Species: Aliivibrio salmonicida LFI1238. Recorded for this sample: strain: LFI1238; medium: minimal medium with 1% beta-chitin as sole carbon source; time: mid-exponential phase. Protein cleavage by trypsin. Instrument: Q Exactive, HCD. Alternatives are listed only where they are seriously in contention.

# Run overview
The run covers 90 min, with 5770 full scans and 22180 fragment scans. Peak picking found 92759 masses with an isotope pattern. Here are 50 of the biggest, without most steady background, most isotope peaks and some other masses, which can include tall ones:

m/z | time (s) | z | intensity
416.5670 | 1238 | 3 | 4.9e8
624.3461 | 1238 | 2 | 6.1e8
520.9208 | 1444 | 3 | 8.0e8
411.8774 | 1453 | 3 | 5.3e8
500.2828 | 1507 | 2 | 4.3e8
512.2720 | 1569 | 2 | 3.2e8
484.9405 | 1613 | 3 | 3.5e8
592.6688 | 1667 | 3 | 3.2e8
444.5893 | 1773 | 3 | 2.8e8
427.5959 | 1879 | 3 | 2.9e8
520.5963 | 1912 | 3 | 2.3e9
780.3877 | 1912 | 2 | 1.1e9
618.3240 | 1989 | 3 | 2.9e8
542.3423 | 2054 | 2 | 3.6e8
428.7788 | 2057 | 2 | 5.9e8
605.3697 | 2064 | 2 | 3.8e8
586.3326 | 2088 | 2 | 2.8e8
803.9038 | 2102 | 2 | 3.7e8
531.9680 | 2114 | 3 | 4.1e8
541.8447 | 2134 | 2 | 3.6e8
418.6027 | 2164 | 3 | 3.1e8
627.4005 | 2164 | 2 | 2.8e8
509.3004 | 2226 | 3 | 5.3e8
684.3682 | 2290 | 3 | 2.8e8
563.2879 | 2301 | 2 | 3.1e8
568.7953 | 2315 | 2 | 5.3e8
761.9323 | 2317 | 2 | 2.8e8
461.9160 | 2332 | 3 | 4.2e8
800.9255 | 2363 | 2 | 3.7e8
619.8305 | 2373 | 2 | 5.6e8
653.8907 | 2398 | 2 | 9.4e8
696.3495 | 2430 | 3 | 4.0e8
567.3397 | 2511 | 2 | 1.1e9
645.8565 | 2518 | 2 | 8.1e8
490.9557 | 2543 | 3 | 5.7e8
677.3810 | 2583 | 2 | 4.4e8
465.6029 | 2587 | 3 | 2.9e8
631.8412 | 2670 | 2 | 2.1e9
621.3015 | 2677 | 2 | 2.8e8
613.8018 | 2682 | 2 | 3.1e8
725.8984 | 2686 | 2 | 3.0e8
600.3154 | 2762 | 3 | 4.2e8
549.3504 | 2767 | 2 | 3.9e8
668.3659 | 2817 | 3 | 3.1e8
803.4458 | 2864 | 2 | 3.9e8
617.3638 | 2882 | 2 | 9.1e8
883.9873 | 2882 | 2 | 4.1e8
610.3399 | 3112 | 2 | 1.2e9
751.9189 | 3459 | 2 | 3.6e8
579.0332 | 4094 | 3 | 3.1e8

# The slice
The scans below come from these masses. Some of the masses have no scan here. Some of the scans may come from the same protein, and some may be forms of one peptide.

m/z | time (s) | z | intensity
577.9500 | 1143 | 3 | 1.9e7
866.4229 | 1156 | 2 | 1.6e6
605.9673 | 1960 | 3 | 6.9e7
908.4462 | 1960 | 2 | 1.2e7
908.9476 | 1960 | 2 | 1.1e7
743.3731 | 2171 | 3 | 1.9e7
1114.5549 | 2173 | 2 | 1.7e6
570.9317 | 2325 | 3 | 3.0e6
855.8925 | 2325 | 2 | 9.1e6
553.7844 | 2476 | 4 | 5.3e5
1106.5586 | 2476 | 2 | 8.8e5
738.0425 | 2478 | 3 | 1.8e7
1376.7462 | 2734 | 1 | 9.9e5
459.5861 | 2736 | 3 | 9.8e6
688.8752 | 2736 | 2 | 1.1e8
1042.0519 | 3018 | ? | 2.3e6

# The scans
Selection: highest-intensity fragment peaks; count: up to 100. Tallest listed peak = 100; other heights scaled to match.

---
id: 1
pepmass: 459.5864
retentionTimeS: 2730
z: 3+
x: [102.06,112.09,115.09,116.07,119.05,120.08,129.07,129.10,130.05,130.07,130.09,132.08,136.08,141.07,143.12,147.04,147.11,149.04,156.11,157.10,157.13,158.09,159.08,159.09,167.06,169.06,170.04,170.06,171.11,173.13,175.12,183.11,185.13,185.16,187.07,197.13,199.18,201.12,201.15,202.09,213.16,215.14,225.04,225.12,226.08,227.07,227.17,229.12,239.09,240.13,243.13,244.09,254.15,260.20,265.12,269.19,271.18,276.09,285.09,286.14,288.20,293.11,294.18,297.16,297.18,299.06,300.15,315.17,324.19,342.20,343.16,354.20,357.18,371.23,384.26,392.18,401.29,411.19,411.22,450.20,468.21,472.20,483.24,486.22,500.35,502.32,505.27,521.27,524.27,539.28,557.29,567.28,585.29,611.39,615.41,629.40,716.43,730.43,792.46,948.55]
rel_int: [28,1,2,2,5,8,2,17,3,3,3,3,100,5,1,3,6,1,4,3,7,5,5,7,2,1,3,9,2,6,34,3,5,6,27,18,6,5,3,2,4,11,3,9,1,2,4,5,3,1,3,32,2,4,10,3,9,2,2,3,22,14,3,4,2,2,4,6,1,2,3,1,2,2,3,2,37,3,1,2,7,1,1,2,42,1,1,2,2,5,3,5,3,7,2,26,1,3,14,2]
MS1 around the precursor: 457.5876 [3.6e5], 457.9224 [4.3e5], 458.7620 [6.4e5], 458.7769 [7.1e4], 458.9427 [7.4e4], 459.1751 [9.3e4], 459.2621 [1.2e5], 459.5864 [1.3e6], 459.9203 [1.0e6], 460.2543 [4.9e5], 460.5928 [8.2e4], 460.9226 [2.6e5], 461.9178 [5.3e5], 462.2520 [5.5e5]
Peak labels: y1 +R = 175.12; y2 +L = 288.20; y3 +I = 401.29; y3²⁺ = 201.15; y4 +V = 500.35; y5 +E = 629.40; y6 +Y = 792.46; y8 +GV = 948.55; b2 +EL = 243.13; b3 +G = 300.15; b5 +EG = 486.22; b6 +V = 585.29; y1-NH3 = 158.09; y2-NH3 = 271.18; y3-NH3 = 384.26; y5-H2O = 611.39; b2-H2O = 225.12; b4-H2O = 411.19; b5-H2O = 468.21; b6-H2O = 567.28; a1 = 102.06; a2 = 215.14; a6 = 557.29; int GV-CO = 129.10; int LG-CO = 143.12; int GV = 157.10; int GE-CO = 159.08; int GE-H2O = 169.06; int LG = 171.11; int VI-CO = 185.16; int GE = 187.07; int IL-CO = 199.18; int EV-CO = 201.12; int VI = 213.16; int GEG-H2O = 226.08; int IL = 227.17; int EV = 229.12; int GEG = 244.09; int YE-CO = 265.12; int EGV = 286.14; int YE = 293.11; int EVI-H2O = 324.19; int EVI = 342.20; int GEGV = 343.16; int LGEG = 357.18; int VYE = 392.18; int YEVI = 505.27; imm. R-NH3 = 112.09; imm. Y = 136.08
Top candidate: ELGEGVYEVILR
Match confidence: 0.99

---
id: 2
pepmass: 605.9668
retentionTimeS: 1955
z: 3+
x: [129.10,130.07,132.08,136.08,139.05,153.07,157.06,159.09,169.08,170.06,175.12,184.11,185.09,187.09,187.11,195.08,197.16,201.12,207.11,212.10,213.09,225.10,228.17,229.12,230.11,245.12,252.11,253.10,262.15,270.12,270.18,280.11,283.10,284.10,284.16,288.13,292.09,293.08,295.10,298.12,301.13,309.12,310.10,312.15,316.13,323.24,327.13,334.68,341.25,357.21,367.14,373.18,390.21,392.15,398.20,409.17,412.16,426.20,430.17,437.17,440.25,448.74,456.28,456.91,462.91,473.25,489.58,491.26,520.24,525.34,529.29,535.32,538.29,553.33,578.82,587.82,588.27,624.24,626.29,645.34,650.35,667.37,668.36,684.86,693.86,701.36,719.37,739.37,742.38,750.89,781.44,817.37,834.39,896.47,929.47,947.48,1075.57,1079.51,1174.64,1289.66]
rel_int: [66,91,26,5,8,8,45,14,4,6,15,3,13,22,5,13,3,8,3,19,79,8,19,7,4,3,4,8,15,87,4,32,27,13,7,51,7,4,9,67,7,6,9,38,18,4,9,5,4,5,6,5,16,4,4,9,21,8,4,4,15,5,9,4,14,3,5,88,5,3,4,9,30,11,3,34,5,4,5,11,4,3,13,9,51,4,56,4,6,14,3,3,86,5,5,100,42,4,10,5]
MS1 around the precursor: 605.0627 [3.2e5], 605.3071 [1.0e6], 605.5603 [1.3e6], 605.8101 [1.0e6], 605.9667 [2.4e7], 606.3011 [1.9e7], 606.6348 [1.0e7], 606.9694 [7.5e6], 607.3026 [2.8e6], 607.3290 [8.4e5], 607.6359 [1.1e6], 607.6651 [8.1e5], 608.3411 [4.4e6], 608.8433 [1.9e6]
Peak labels: y1 +R = 175.12; y2 +S = 262.15; y3 +Q = 390.21; y4 +T = 491.26; y6 +LD = 719.37; y7 +D = 834.39; y8 +L = 947.48; y9 +K = 1075.57; y9²⁺ = 538.29; y10 +V = 1174.64; y10²⁺ = 587.82; y11 +D = 1289.66; y11²⁺ = 645.34; y12²⁺ +P = 693.86; y12³⁺ = 462.91; y13²⁺ +N = 750.89; b2 +EW = 316.13; b3 +N = 430.17; y2-NH3 = 245.12; y3-NH3 = 373.18; y4-H2O = 473.25; y5-H2O = 588.27; y6-H2O = 701.36; y7-NH3 = 817.37; y8-H2O = 929.47; y9-H2O²⁺ = 529.29; y10-H2O²⁺ = 578.82; y12-H2O²⁺ = 684.86; y13-NH3²⁺ = 742.38; b2-H2O = 298.12; b3-H2O = 412.16; b5-H2O = 624.24; b9-H2O = 1079.51; a2 = 288.13; int NP-CO = 184.11; int PD-CO = 185.09; int LD-CO = 201.12; int NP = 212.10; int PD = 213.09; int VK = 228.17; int LD = 229.12; int TQ = 230.11; int WN = 301.13; int PDV = 312.15; int NPD = 327.13; int VKL = 341.25; int KLD = 357.21; int NPDV = 426.20; int PDVK = 440.25; int DVKL = 456.28; int PDVKL = 553.33; int PDVKLD = 668.36; imm. W = 159.09
Top candidate: EWNPDVKLDLDTQSR
Match confidence: 0.99

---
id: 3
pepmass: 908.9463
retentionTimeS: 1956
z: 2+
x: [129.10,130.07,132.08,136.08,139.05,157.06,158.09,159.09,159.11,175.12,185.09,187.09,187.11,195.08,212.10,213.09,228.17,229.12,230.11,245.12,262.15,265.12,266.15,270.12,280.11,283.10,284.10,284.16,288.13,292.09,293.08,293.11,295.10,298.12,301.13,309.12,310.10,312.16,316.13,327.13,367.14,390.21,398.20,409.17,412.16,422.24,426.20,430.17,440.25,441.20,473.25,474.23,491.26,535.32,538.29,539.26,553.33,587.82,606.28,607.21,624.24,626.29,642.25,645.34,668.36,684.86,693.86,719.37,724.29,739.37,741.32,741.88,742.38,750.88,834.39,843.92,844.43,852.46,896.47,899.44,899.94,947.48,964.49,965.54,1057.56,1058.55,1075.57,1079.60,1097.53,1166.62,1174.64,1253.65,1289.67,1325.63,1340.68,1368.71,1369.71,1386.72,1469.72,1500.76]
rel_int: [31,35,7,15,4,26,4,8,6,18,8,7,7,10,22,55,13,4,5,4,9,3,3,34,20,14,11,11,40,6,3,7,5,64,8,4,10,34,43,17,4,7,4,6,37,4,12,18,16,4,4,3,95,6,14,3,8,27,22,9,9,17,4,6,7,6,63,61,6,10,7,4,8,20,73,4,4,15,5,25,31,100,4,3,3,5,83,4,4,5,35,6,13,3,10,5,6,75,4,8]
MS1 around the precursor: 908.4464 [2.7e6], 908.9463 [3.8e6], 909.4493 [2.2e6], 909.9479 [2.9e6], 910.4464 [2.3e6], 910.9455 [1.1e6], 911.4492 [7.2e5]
Peak labels: y1 +R = 175.12; y2 +S = 262.15; y3 +Q = 390.21; y4 +T = 491.26; y5 +D = 606.28; y6 +L = 719.37; y7 +D = 834.39; y8 +L = 947.48; y9 +K = 1075.57; y9²⁺ = 538.29; y10 +V = 1174.64; y10²⁺ = 587.82; y11 +D = 1289.67; y11²⁺ = 645.34; y12 +P = 1386.72; y12²⁺ = 693.86; y13 +N = 1500.76; y13²⁺ = 750.88; y14²⁺ +W = 843.92; b2 +EW = 316.13; b3 +N = 430.17; b5 +PD = 642.25; b6 +V = 741.32; b9 +KLD = 1097.53; b11 +LD = 1325.63; y1-NH3 = 158.09; y2-NH3 = 245.12; y4-H2O = 473.25; y4-NH3 = 474.23; y9-H2O = 1057.56; y9-NH3 = 1058.55; y12-H2O = 1368.71; y12-H2O²⁺ = 684.86; y13-H2O²⁺ = 741.88; y13-NH3²⁺ = 742.38; b2-H2O = 298.12; b3-H2O = 412.16; b5-H2O = 624.24; b6-NH3 = 724.29; b8-H2O = 964.49; a2 = 288.13; p-H2O²⁺ = 899.44; int PD-CO = 185.09; int NP = 212.10; int PD = 213.09; int VK = 228.17; int LD = 229.12; int TQ = 230.11; int WN = 301.13; int PDV = 312.16; int NPD = 327.13; int NPDV = 426.20; int PDVK = 440.25; int PDVKL = 553.33; int PDVKLD = 668.36; imm. W = 159.09; y14²⁺ isotope = 844.43; p-H2O²⁺ isotope = 899.94; y12-H2O isotope = 1369.71
Top candidate: EWNPDVKLDLDTQSR isolated at M+1
Match confidence: 0.99

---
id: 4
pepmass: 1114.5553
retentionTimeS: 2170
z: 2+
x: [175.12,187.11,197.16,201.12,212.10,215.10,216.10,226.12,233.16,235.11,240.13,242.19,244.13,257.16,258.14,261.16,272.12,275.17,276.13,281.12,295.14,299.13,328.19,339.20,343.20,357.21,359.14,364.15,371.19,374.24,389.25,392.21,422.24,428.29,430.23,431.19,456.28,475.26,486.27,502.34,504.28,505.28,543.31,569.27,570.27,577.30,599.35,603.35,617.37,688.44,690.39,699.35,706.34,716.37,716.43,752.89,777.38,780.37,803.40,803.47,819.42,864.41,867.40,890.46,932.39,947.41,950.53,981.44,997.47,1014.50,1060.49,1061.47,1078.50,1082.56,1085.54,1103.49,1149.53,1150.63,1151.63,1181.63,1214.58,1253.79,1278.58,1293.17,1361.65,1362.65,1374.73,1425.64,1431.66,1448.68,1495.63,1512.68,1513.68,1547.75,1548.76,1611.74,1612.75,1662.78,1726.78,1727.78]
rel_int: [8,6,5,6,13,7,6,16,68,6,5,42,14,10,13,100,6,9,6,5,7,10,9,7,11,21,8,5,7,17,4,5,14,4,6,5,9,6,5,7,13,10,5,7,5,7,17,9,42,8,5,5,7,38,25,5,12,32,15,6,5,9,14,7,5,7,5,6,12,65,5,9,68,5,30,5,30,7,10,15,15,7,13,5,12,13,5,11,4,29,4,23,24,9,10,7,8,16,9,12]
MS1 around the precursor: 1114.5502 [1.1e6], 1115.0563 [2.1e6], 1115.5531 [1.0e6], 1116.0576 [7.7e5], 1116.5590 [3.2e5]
Peak labels: y2 +QK = 275.17; y3 +F = 422.24; y4 +M(+15.99) = 569.27; y6 +PN = 780.37; y7 +S = 867.40; y8 +N = 981.44; y9 +P = 1078.50; y10 +A = 1149.53; y11 +E = 1278.58; y12 +F = 1425.64; y13 +S = 1512.68; y14 +V = 1611.74; y15 +D = 1726.78; b2 +IF = 261.16; b3 +L = 374.24; b4 +K = 502.34; b5 +D = 617.37; b6 +V = 716.43; b7 +S = 803.47; b8 +F = 950.53; y2-H2O = 257.16; y2-NH3 = 258.14; y4-CH4SO = 505.28; y6-CH4SO = 716.37; y7-CH4SO = 803.40; y9-CH4SO = 1014.50; y9-H2O = 1060.49; y9-NH3 = 1061.47; y10-CH4SO = 1085.54; y11-CH4SO = 1214.58; y12-CH4SO = 1361.65; y13-CH4SO = 1448.68; y14-CH4SO = 1547.75; y15-CH4SO = 1662.78; b5-H2O = 599.35; a2 = 233.16; a6 = 688.44; p-CH4SO²⁺ = 1082.56; int VS = 187.11; int PN = 212.10; int DV = 215.10; int SF = 235.11; int LK = 242.19; int KD = 244.13; int FQ = 276.13; int PNS-H2O = 281.12; int PNS = 299.13; int KDV = 343.20; int LKD = 357.21; int PNM(+15.99) = 359.14; int SFE = 364.15; int FLK = 389.25; int KDVS = 430.23; int LKDV = 456.28; int FLKD = 504.28; y12-CH4SO isotope = 1362.65; y13 isotope = 1513.68; y14-CH4SO isotope = 1548.76; y14 isotope = 1612.75; y15 isotope = 1727.78
Top candidate: IFLKDVSFEAPNSPNM(+15.99)FQK
Match confidence: 0.99

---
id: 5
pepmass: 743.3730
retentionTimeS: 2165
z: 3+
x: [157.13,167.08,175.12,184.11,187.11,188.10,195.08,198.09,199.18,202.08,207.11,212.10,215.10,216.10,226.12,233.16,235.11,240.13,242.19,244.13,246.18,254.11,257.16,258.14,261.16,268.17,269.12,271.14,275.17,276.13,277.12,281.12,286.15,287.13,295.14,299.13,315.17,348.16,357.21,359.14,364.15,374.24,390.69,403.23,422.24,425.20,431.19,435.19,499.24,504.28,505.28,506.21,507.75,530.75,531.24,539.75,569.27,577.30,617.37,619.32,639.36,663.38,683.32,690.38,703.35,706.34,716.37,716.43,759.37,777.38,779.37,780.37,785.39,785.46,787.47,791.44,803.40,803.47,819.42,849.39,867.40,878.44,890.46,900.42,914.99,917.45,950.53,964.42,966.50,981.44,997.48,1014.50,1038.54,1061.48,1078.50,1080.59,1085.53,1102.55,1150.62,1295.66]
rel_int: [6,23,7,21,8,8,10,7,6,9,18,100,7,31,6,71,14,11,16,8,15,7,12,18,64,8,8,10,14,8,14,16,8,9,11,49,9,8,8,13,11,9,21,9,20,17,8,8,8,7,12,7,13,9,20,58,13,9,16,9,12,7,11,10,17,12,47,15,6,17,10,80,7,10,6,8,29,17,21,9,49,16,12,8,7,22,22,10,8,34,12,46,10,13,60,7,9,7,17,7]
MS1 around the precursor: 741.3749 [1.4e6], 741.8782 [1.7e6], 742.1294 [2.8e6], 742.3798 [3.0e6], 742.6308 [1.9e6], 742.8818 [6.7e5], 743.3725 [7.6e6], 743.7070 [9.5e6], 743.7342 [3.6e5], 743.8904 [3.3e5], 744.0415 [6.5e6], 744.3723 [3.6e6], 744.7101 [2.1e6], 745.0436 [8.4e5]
Same neutral mass as scan 4, at another charge and at about the same time. Recurring here: scan 4's b8, y2, y3, y4, y6, y7, y8 and y9.
Peak labels: y2 +QK = 275.17; y3 +F = 422.24; y4 +M(+15.99) = 569.27; y5 +N = 683.32; y6 +P = 780.37; y6²⁺ = 390.69; y7 +S = 867.40; y8 +N = 981.44; y9 +P = 1078.50; y9²⁺ = 539.75; b2 +IF = 261.16; b3 +L = 374.24; b5 +KD = 617.37; b6 +V = 716.43; b7 +S = 803.47; b8 +F = 950.53; b10 +EA = 1150.62; y2-H2O = 257.16; y2-NH3 = 258.14; y4-CH4SO = 505.28; y5-CH4SO = 619.32; y6-CH4SO = 716.37; y7-CH4SO = 803.40; y7-H2O = 849.39; y7-H2O²⁺ = 425.20; y8-CH4SO = 917.45; y8-NH3 = 964.42; y9-CH4SO = 1014.50; y9-NH3 = 1061.48; y9-CH4SO²⁺ = 507.75; y9-H2O²⁺ = 530.75; y9-NH3²⁺ = 531.24; y10-CH4SO = 1085.53; b7-H2O = 785.46; a2 = 233.16; int PN-CO = 184.11; int VS = 187.11; int NS = 202.08; int SF-CO = 207.11; int PN = 212.10; int DV = 215.10; int SF = 235.11; int LK = 242.19; int KD = 244.13; int FQ = 276.13; int FE = 277.12; int PNS-H2O = 281.12; int PNS = 299.13; int FEA = 348.16; int LKD = 357.21; int PNM(+15.99) = 359.14; int SFE = 364.15; int SFEA = 435.19; int FLKD = 504.28; int PNM(+15.99)F = 506.21
Top candidate: IFLKDVSFEAPNSPNM(+15.99)FQK
Match confidence: 0.99

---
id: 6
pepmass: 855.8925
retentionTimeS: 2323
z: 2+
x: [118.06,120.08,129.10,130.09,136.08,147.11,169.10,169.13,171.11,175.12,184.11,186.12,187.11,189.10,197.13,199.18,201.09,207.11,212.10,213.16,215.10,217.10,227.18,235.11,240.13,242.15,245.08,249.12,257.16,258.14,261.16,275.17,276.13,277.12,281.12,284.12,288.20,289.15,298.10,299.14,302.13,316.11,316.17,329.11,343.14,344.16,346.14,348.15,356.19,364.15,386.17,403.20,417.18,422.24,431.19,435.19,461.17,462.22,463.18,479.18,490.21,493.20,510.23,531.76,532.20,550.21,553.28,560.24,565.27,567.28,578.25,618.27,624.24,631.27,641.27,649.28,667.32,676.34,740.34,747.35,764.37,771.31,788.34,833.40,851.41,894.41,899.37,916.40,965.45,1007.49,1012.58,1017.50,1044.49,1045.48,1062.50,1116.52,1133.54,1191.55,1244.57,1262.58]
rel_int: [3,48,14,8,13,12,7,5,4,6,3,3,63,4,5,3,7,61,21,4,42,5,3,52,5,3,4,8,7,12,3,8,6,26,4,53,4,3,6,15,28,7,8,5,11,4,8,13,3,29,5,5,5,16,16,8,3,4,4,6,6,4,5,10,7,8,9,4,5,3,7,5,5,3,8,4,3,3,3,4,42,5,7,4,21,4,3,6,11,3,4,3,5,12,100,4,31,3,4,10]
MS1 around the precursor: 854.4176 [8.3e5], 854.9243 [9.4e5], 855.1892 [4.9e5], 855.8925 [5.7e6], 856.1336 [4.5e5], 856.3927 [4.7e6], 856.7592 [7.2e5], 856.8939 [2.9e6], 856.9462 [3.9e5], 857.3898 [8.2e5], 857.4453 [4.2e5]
Peak labels: y1 +K = 147.11; y2 +Q = 275.17; y3 +F = 422.24; y4 +M = 553.28; y5 +N = 667.32; y6 +P = 764.37; y7 +S = 851.41; y8 +N = 965.45; y9 +P = 1062.50; y9²⁺ = 531.76; y10 +A = 1133.54; y10²⁺ = 567.28; y11 +E = 1262.58; b2 +DV = 215.10; b3 +S = 302.13; b5 +FE = 578.25; b6 +A = 649.28; y1-H2O = 129.10; y1-NH3 = 130.09; y2-H2O = 257.16; y2-NH3 = 258.14; y6-NH3 = 747.35; y7-H2O = 833.40; y9-H2O = 1044.49; y9-NH3 = 1045.48; y10-NH3 = 1116.52; y11-H2O = 1244.57; y13-NH3²⁺ = 740.34; b3-H2O = 284.12; b4-H2O = 431.19; b5-H2O = 560.24; b6-H2O = 631.27; a2 = 187.11; int AP = 169.10; int PN-CO = 184.11; int EA = 201.09; int SF-CO = 207.11; int PN = 212.10; int SF-H2O = 217.10; int SF = 235.11; int FE-CO = 249.12; int FQ = 276.13; int FE = 277.12; int PNS-H2O = 281.12; int PNS = 299.14; int PNM = 343.14; int SFE-H2O = 346.14; int FEA = 348.15; int SFE = 364.15; int SFEA = 435.19; int PNMF = 490.21; int PNSPN = 510.23; int PNMFQ = 618.27; int PNSPNM = 641.27; imm. F = 120.08
Top candidate: DVSFEAPNSPNMFQK
Match confidence: 0.99

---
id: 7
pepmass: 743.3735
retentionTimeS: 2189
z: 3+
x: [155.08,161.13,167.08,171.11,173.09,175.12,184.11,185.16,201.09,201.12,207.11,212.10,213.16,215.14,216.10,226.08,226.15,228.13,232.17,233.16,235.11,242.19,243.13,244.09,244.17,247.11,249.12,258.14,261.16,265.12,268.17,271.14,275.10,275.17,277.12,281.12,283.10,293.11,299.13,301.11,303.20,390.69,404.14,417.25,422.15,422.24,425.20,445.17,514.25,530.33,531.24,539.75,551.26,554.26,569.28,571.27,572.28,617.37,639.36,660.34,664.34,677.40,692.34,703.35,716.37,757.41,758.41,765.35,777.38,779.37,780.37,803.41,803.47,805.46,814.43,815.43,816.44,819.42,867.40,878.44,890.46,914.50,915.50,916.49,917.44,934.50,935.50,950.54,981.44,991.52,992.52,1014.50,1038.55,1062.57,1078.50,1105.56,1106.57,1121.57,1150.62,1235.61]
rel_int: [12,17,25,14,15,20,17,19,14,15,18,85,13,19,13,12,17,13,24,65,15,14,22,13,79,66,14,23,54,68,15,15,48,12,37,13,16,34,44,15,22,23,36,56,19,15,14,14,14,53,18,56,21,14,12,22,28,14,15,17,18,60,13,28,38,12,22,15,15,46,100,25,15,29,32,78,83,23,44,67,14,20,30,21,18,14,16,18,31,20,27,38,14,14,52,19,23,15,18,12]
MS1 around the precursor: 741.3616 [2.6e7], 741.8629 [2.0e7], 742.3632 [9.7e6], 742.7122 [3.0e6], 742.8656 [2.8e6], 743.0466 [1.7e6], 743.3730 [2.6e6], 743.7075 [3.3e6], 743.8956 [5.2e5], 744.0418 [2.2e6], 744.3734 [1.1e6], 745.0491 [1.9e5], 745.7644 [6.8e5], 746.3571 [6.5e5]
Same precursor as scan 5 and at about the same time. Shared peaks include that scan's y3, y4, y6, y6²⁺, y7, y8, y9 and y9²⁺.
Peak labels: y2 +QK = 275.17; y3 +F = 422.24; y4 +M(+15.99) = 569.28; y6 +PN = 780.37; y6²⁺ = 390.69; y7 +S = 867.40; y8 +N = 981.44; y9 +P = 1078.50; y9²⁺ = 539.75; b2 +IF = 261.16; b5 +LKD = 617.37; b7 +VS = 803.47; b8 +F = 950.54; y2-NH3 = 258.14; y6-CH4SO = 716.37; y7-CH4SO = 803.41; y7-H2O²⁺ = 425.20; y9-CH4SO = 1014.50; y9-NH3²⁺ = 531.24; a2 = 233.16; int PNS-H2O = 281.12; int PNS = 299.13
Top candidate: IFLKDVSFEAPNSPNM(+15.99)FQK
Match confidence: 0.99

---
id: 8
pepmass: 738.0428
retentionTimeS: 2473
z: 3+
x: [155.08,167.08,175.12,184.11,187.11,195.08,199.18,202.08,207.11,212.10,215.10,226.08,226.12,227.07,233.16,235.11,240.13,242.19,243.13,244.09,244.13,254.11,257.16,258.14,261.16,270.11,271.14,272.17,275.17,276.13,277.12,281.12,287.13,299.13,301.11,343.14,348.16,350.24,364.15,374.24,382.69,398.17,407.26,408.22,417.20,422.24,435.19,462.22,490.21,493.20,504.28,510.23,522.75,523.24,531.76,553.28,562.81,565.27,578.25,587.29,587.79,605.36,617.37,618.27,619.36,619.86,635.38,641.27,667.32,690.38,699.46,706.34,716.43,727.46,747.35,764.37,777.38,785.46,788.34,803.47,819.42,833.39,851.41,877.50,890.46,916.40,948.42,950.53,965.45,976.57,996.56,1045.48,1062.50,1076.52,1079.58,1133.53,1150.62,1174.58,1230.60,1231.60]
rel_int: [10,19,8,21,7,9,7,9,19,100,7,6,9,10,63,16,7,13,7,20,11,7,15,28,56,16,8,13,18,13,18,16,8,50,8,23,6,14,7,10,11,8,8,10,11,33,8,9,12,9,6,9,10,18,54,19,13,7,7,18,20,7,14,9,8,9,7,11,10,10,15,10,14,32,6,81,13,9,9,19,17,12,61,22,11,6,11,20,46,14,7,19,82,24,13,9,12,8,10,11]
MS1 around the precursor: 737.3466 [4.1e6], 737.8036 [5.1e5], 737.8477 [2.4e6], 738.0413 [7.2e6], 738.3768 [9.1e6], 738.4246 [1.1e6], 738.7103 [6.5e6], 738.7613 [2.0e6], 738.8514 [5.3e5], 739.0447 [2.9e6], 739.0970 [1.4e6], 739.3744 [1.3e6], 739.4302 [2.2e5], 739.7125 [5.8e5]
Relative to scan 4, the neutral mass is about 15.99 Da lighter. Recurring here: that scan's b2, b3, b5, b6, b7, b8, y2 and y3. Moved by the same mass: that scan's y4 to 553.28, y6 to 764.37, y7 to 851.41, y8 to 965.45, y9 to 1062.50.
Peak labels: y2 +QK = 275.17; y3 +F = 422.24; y4 +M = 553.28; y5 +N = 667.32; y6 +P = 764.37; y6²⁺ = 382.69; y7 +S = 851.41; y8 +N = 965.45; y9 +P = 1062.50; y9²⁺ = 531.76; b2 +IF = 261.16; b3 +L = 374.24; b5 +KD = 617.37; b6 +V = 716.43; b7 +S = 803.47; b8 +F = 950.53; b9 +E = 1079.58; b10 +A = 1150.62; y2-H2O = 257.16; y2-NH3 = 258.14; y6-NH3 = 747.35; y7-H2O = 833.39; y7-H2O²⁺ = 417.20; y8-NH3 = 948.42; y9-NH3 = 1045.48; y9-H2O²⁺ = 522.75; y9-NH3²⁺ = 523.24; b7-H2O = 785.46; a2 = 233.16; int PN-CO = 184.11; int VS = 187.11; int NS = 202.08; int SF-CO = 207.11; int PN = 212.10; int DV = 215.10; int SF = 235.11; int LK = 242.19; int KD = 244.13; int FQ = 276.13; int FE = 277.12; int PNS-H2O = 281.12; int PNS = 299.13; int PNM = 343.14; int FEA = 348.16; int SFE = 364.15; int SFEA = 435.19; int PNMF = 490.21; int FLKD = 504.28; int PNSPN = 510.23; int PNMFQ = 618.27; int PNSPNM = 641.27
Top candidate: IFLKDVSFEAPNSPNMFQK
Match confidence: 0.99
Probable co-eluting peptide: DQGPPDLDEVFNK (2+), giving b2 = 244.09; b3 = 301.11; b4 = 398.17; y3 = 408.22; y9 = 1076.52; y11 = 1230.60

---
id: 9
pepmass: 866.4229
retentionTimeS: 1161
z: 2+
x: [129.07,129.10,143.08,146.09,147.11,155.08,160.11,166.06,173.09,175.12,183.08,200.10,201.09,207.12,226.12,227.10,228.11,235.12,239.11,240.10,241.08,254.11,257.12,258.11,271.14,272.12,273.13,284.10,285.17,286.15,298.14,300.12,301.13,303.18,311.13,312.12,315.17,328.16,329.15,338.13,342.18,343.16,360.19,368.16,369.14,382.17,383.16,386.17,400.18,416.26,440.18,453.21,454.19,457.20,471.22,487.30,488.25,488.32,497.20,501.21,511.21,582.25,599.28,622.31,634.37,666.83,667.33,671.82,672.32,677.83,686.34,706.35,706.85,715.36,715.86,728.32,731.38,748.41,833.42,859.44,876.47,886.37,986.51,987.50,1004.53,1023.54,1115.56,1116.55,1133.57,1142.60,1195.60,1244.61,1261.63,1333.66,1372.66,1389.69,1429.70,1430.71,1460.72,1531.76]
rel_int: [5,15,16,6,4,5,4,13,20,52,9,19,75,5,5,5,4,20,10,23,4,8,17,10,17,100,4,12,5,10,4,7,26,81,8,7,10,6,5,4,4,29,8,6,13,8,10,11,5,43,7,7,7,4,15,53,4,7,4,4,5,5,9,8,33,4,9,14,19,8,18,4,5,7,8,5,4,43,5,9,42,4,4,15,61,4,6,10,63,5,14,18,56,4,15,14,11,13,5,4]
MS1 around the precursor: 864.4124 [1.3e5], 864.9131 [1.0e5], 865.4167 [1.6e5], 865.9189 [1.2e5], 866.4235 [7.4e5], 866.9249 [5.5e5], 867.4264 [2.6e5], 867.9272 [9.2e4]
Peak labels: y1 +R = 175.12; y2 +Q = 303.18; y3 +I = 416.26; y4 +A = 487.30; y5 +F = 634.37; y6 +N = 748.41; y7 +Q = 876.47; y8 +Q = 1004.53; y9 +E = 1133.57; y10 +Q = 1261.63; y11 +Q = 1389.69; y12 +A = 1460.72; y13 +A = 1531.76; b2 +AE = 201.09; b3 +A = 272.12; b4 +A = 343.16; b5 +Q = 471.22; b6 +Q = 599.28; b7 +E = 728.32; y2-H2O = 285.17; y2-NH3 = 286.15; y6-NH3 = 731.38; y7-NH3 = 859.44; y8-NH3 = 987.50; y9-H2O = 1115.56; y9-NH3 = 1116.55; y10-NH3 = 1244.61; y10-H2O²⁺ = 622.31; y11-NH3 = 1372.66; y11-H2O²⁺ = 686.34; b2-H2O = 183.08; b3-H2O = 254.11; b5-H2O = 453.21; b5-NH3 = 454.19; b6-NH3 = 582.25; a2 = 173.09; a4 = 315.17; int AA = 143.08; int AQ = 200.10; int QE-H2O = 240.10; int QQ = 257.12; int QE = 258.11; int AAQ = 271.14; int AQQ = 328.16; int QQE-H2O = 368.16; int QQE = 386.17; int EAAQ = 400.18; int AQQE = 457.20
Top candidate: AEAAQQEQQNFAIQR
Match confidence: 0.99
Probable co-eluting peptide: YHPHGDSAVYDTIVR (2+), giving b2 = 301.13; y4 = 488.32; y9 = 1023.54; y11 = 1195.60; y13 = 1429.70

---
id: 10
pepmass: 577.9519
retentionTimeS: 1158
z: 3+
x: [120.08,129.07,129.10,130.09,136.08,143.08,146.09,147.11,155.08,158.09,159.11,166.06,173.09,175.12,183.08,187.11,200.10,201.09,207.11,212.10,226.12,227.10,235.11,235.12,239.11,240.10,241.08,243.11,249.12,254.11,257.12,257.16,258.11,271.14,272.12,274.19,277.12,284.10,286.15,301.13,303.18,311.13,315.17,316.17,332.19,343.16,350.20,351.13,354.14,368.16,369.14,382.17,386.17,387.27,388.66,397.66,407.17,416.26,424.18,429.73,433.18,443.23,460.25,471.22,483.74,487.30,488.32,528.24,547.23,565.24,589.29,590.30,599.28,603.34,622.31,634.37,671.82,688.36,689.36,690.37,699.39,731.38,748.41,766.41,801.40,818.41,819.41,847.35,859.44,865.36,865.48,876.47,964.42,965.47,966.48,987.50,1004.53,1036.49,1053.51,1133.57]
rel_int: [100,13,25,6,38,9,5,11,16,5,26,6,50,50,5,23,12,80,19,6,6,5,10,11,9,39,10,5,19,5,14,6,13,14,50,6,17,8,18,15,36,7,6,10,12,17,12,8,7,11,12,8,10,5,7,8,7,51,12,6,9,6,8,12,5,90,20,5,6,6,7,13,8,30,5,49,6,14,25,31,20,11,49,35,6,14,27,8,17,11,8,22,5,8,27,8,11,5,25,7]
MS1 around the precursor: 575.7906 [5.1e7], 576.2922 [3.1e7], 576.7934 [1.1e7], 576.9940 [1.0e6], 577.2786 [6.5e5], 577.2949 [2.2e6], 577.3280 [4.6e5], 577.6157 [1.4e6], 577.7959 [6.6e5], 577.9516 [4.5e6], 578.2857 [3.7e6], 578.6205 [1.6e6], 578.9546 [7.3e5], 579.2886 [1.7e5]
The same neutral mass as scan 9, at another charge and at about the same time. The peaks in common include scan 9's y2, y3, y4, y5, y6, y7, y8 and y9.
Peak labels: y1 +R = 175.12; y2 +Q = 303.18; y3 +I = 416.26; y4 +A = 487.30; y5 +F = 634.37; y6 +N = 748.41; y7 +Q = 876.47; y8 +Q = 1004.53; y9 +E = 1133.57; b2 +AE = 201.09; b3 +A = 272.12; b4 +A = 343.16; b5 +Q = 471.22; b6 +Q = 599.28; y1-NH3 = 158.09; y2-NH3 = 286.15; y6-NH3 = 731.38; y7-NH3 = 859.44; y8-NH3 = 987.50; y10-H2O²⁺ = 622.31; b2-H2O = 183.08; b3-H2O = 254.11; a2 = 173.09; a4 = 315.17; a5 = 443.23; int AA = 143.08; int AQ = 200.10; int QE-H2O = 240.10; int QN = 243.11; int QQ = 257.12; int QE = 258.11; int AAQ = 271.14; int QQE-H2O = 368.16; int QQE = 386.17; int FAIQ = 460.25; imm. F = 120.08
Top candidate: AEAAQQEQQNFAIQR
Match confidence: 0.99
Probable co-eluting peptide: YHPHGDSAVYDTIVR (3+), giving y2 = 274.19; b2 = 301.13; y3 = 387.27; y4 = 488.32; y5 = 603.34; y6 = 766.41; b8 = 865.36; y7 = 865.48; b9 = 964.42

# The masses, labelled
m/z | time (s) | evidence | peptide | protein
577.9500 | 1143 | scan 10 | AEAAQQEQQNFAIQR | secB
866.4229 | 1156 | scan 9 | AEAAQQEQQNFAIQR | secB
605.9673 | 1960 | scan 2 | EWNPDVKLDLDTQSR | secB
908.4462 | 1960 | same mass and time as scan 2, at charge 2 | EWNPDVKLDLDTQSR | secB
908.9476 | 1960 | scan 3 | EWNPDVKLDLDTQSR isolated at M+1 | secB
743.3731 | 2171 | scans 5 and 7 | IFLKDVSFEAPNSPNM(+15.99)FQK | secB
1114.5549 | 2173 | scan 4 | IFLKDVSFEAPNSPNM(+15.99)FQK | secB
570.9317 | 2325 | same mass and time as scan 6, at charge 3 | DVSFEAPNSPNMFQK | secB
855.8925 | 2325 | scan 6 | DVSFEAPNSPNMFQK | secB
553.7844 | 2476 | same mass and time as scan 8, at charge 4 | IFLKDVSFEAPNSPNMFQK | secB
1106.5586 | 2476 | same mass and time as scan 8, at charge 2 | IFLKDVSFEAPNSPNMFQK | secB
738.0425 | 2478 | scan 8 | IFLKDVSFEAPNSPNMFQK | secB
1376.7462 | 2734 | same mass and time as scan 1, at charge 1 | ELGEGVYEVILR | secB
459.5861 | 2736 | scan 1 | ELGEGVYEVILR | secB
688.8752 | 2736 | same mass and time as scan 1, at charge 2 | ELGEGVYEVILR | secB
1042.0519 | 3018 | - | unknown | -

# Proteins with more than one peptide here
- Scans 1, 2, 3, 4, 5, 6, 7, 8, 9 and 10: 5 peptides of Protein-export protein SecB (secB, B6EN68). These scans cover residues 2-62 of its 160 residues.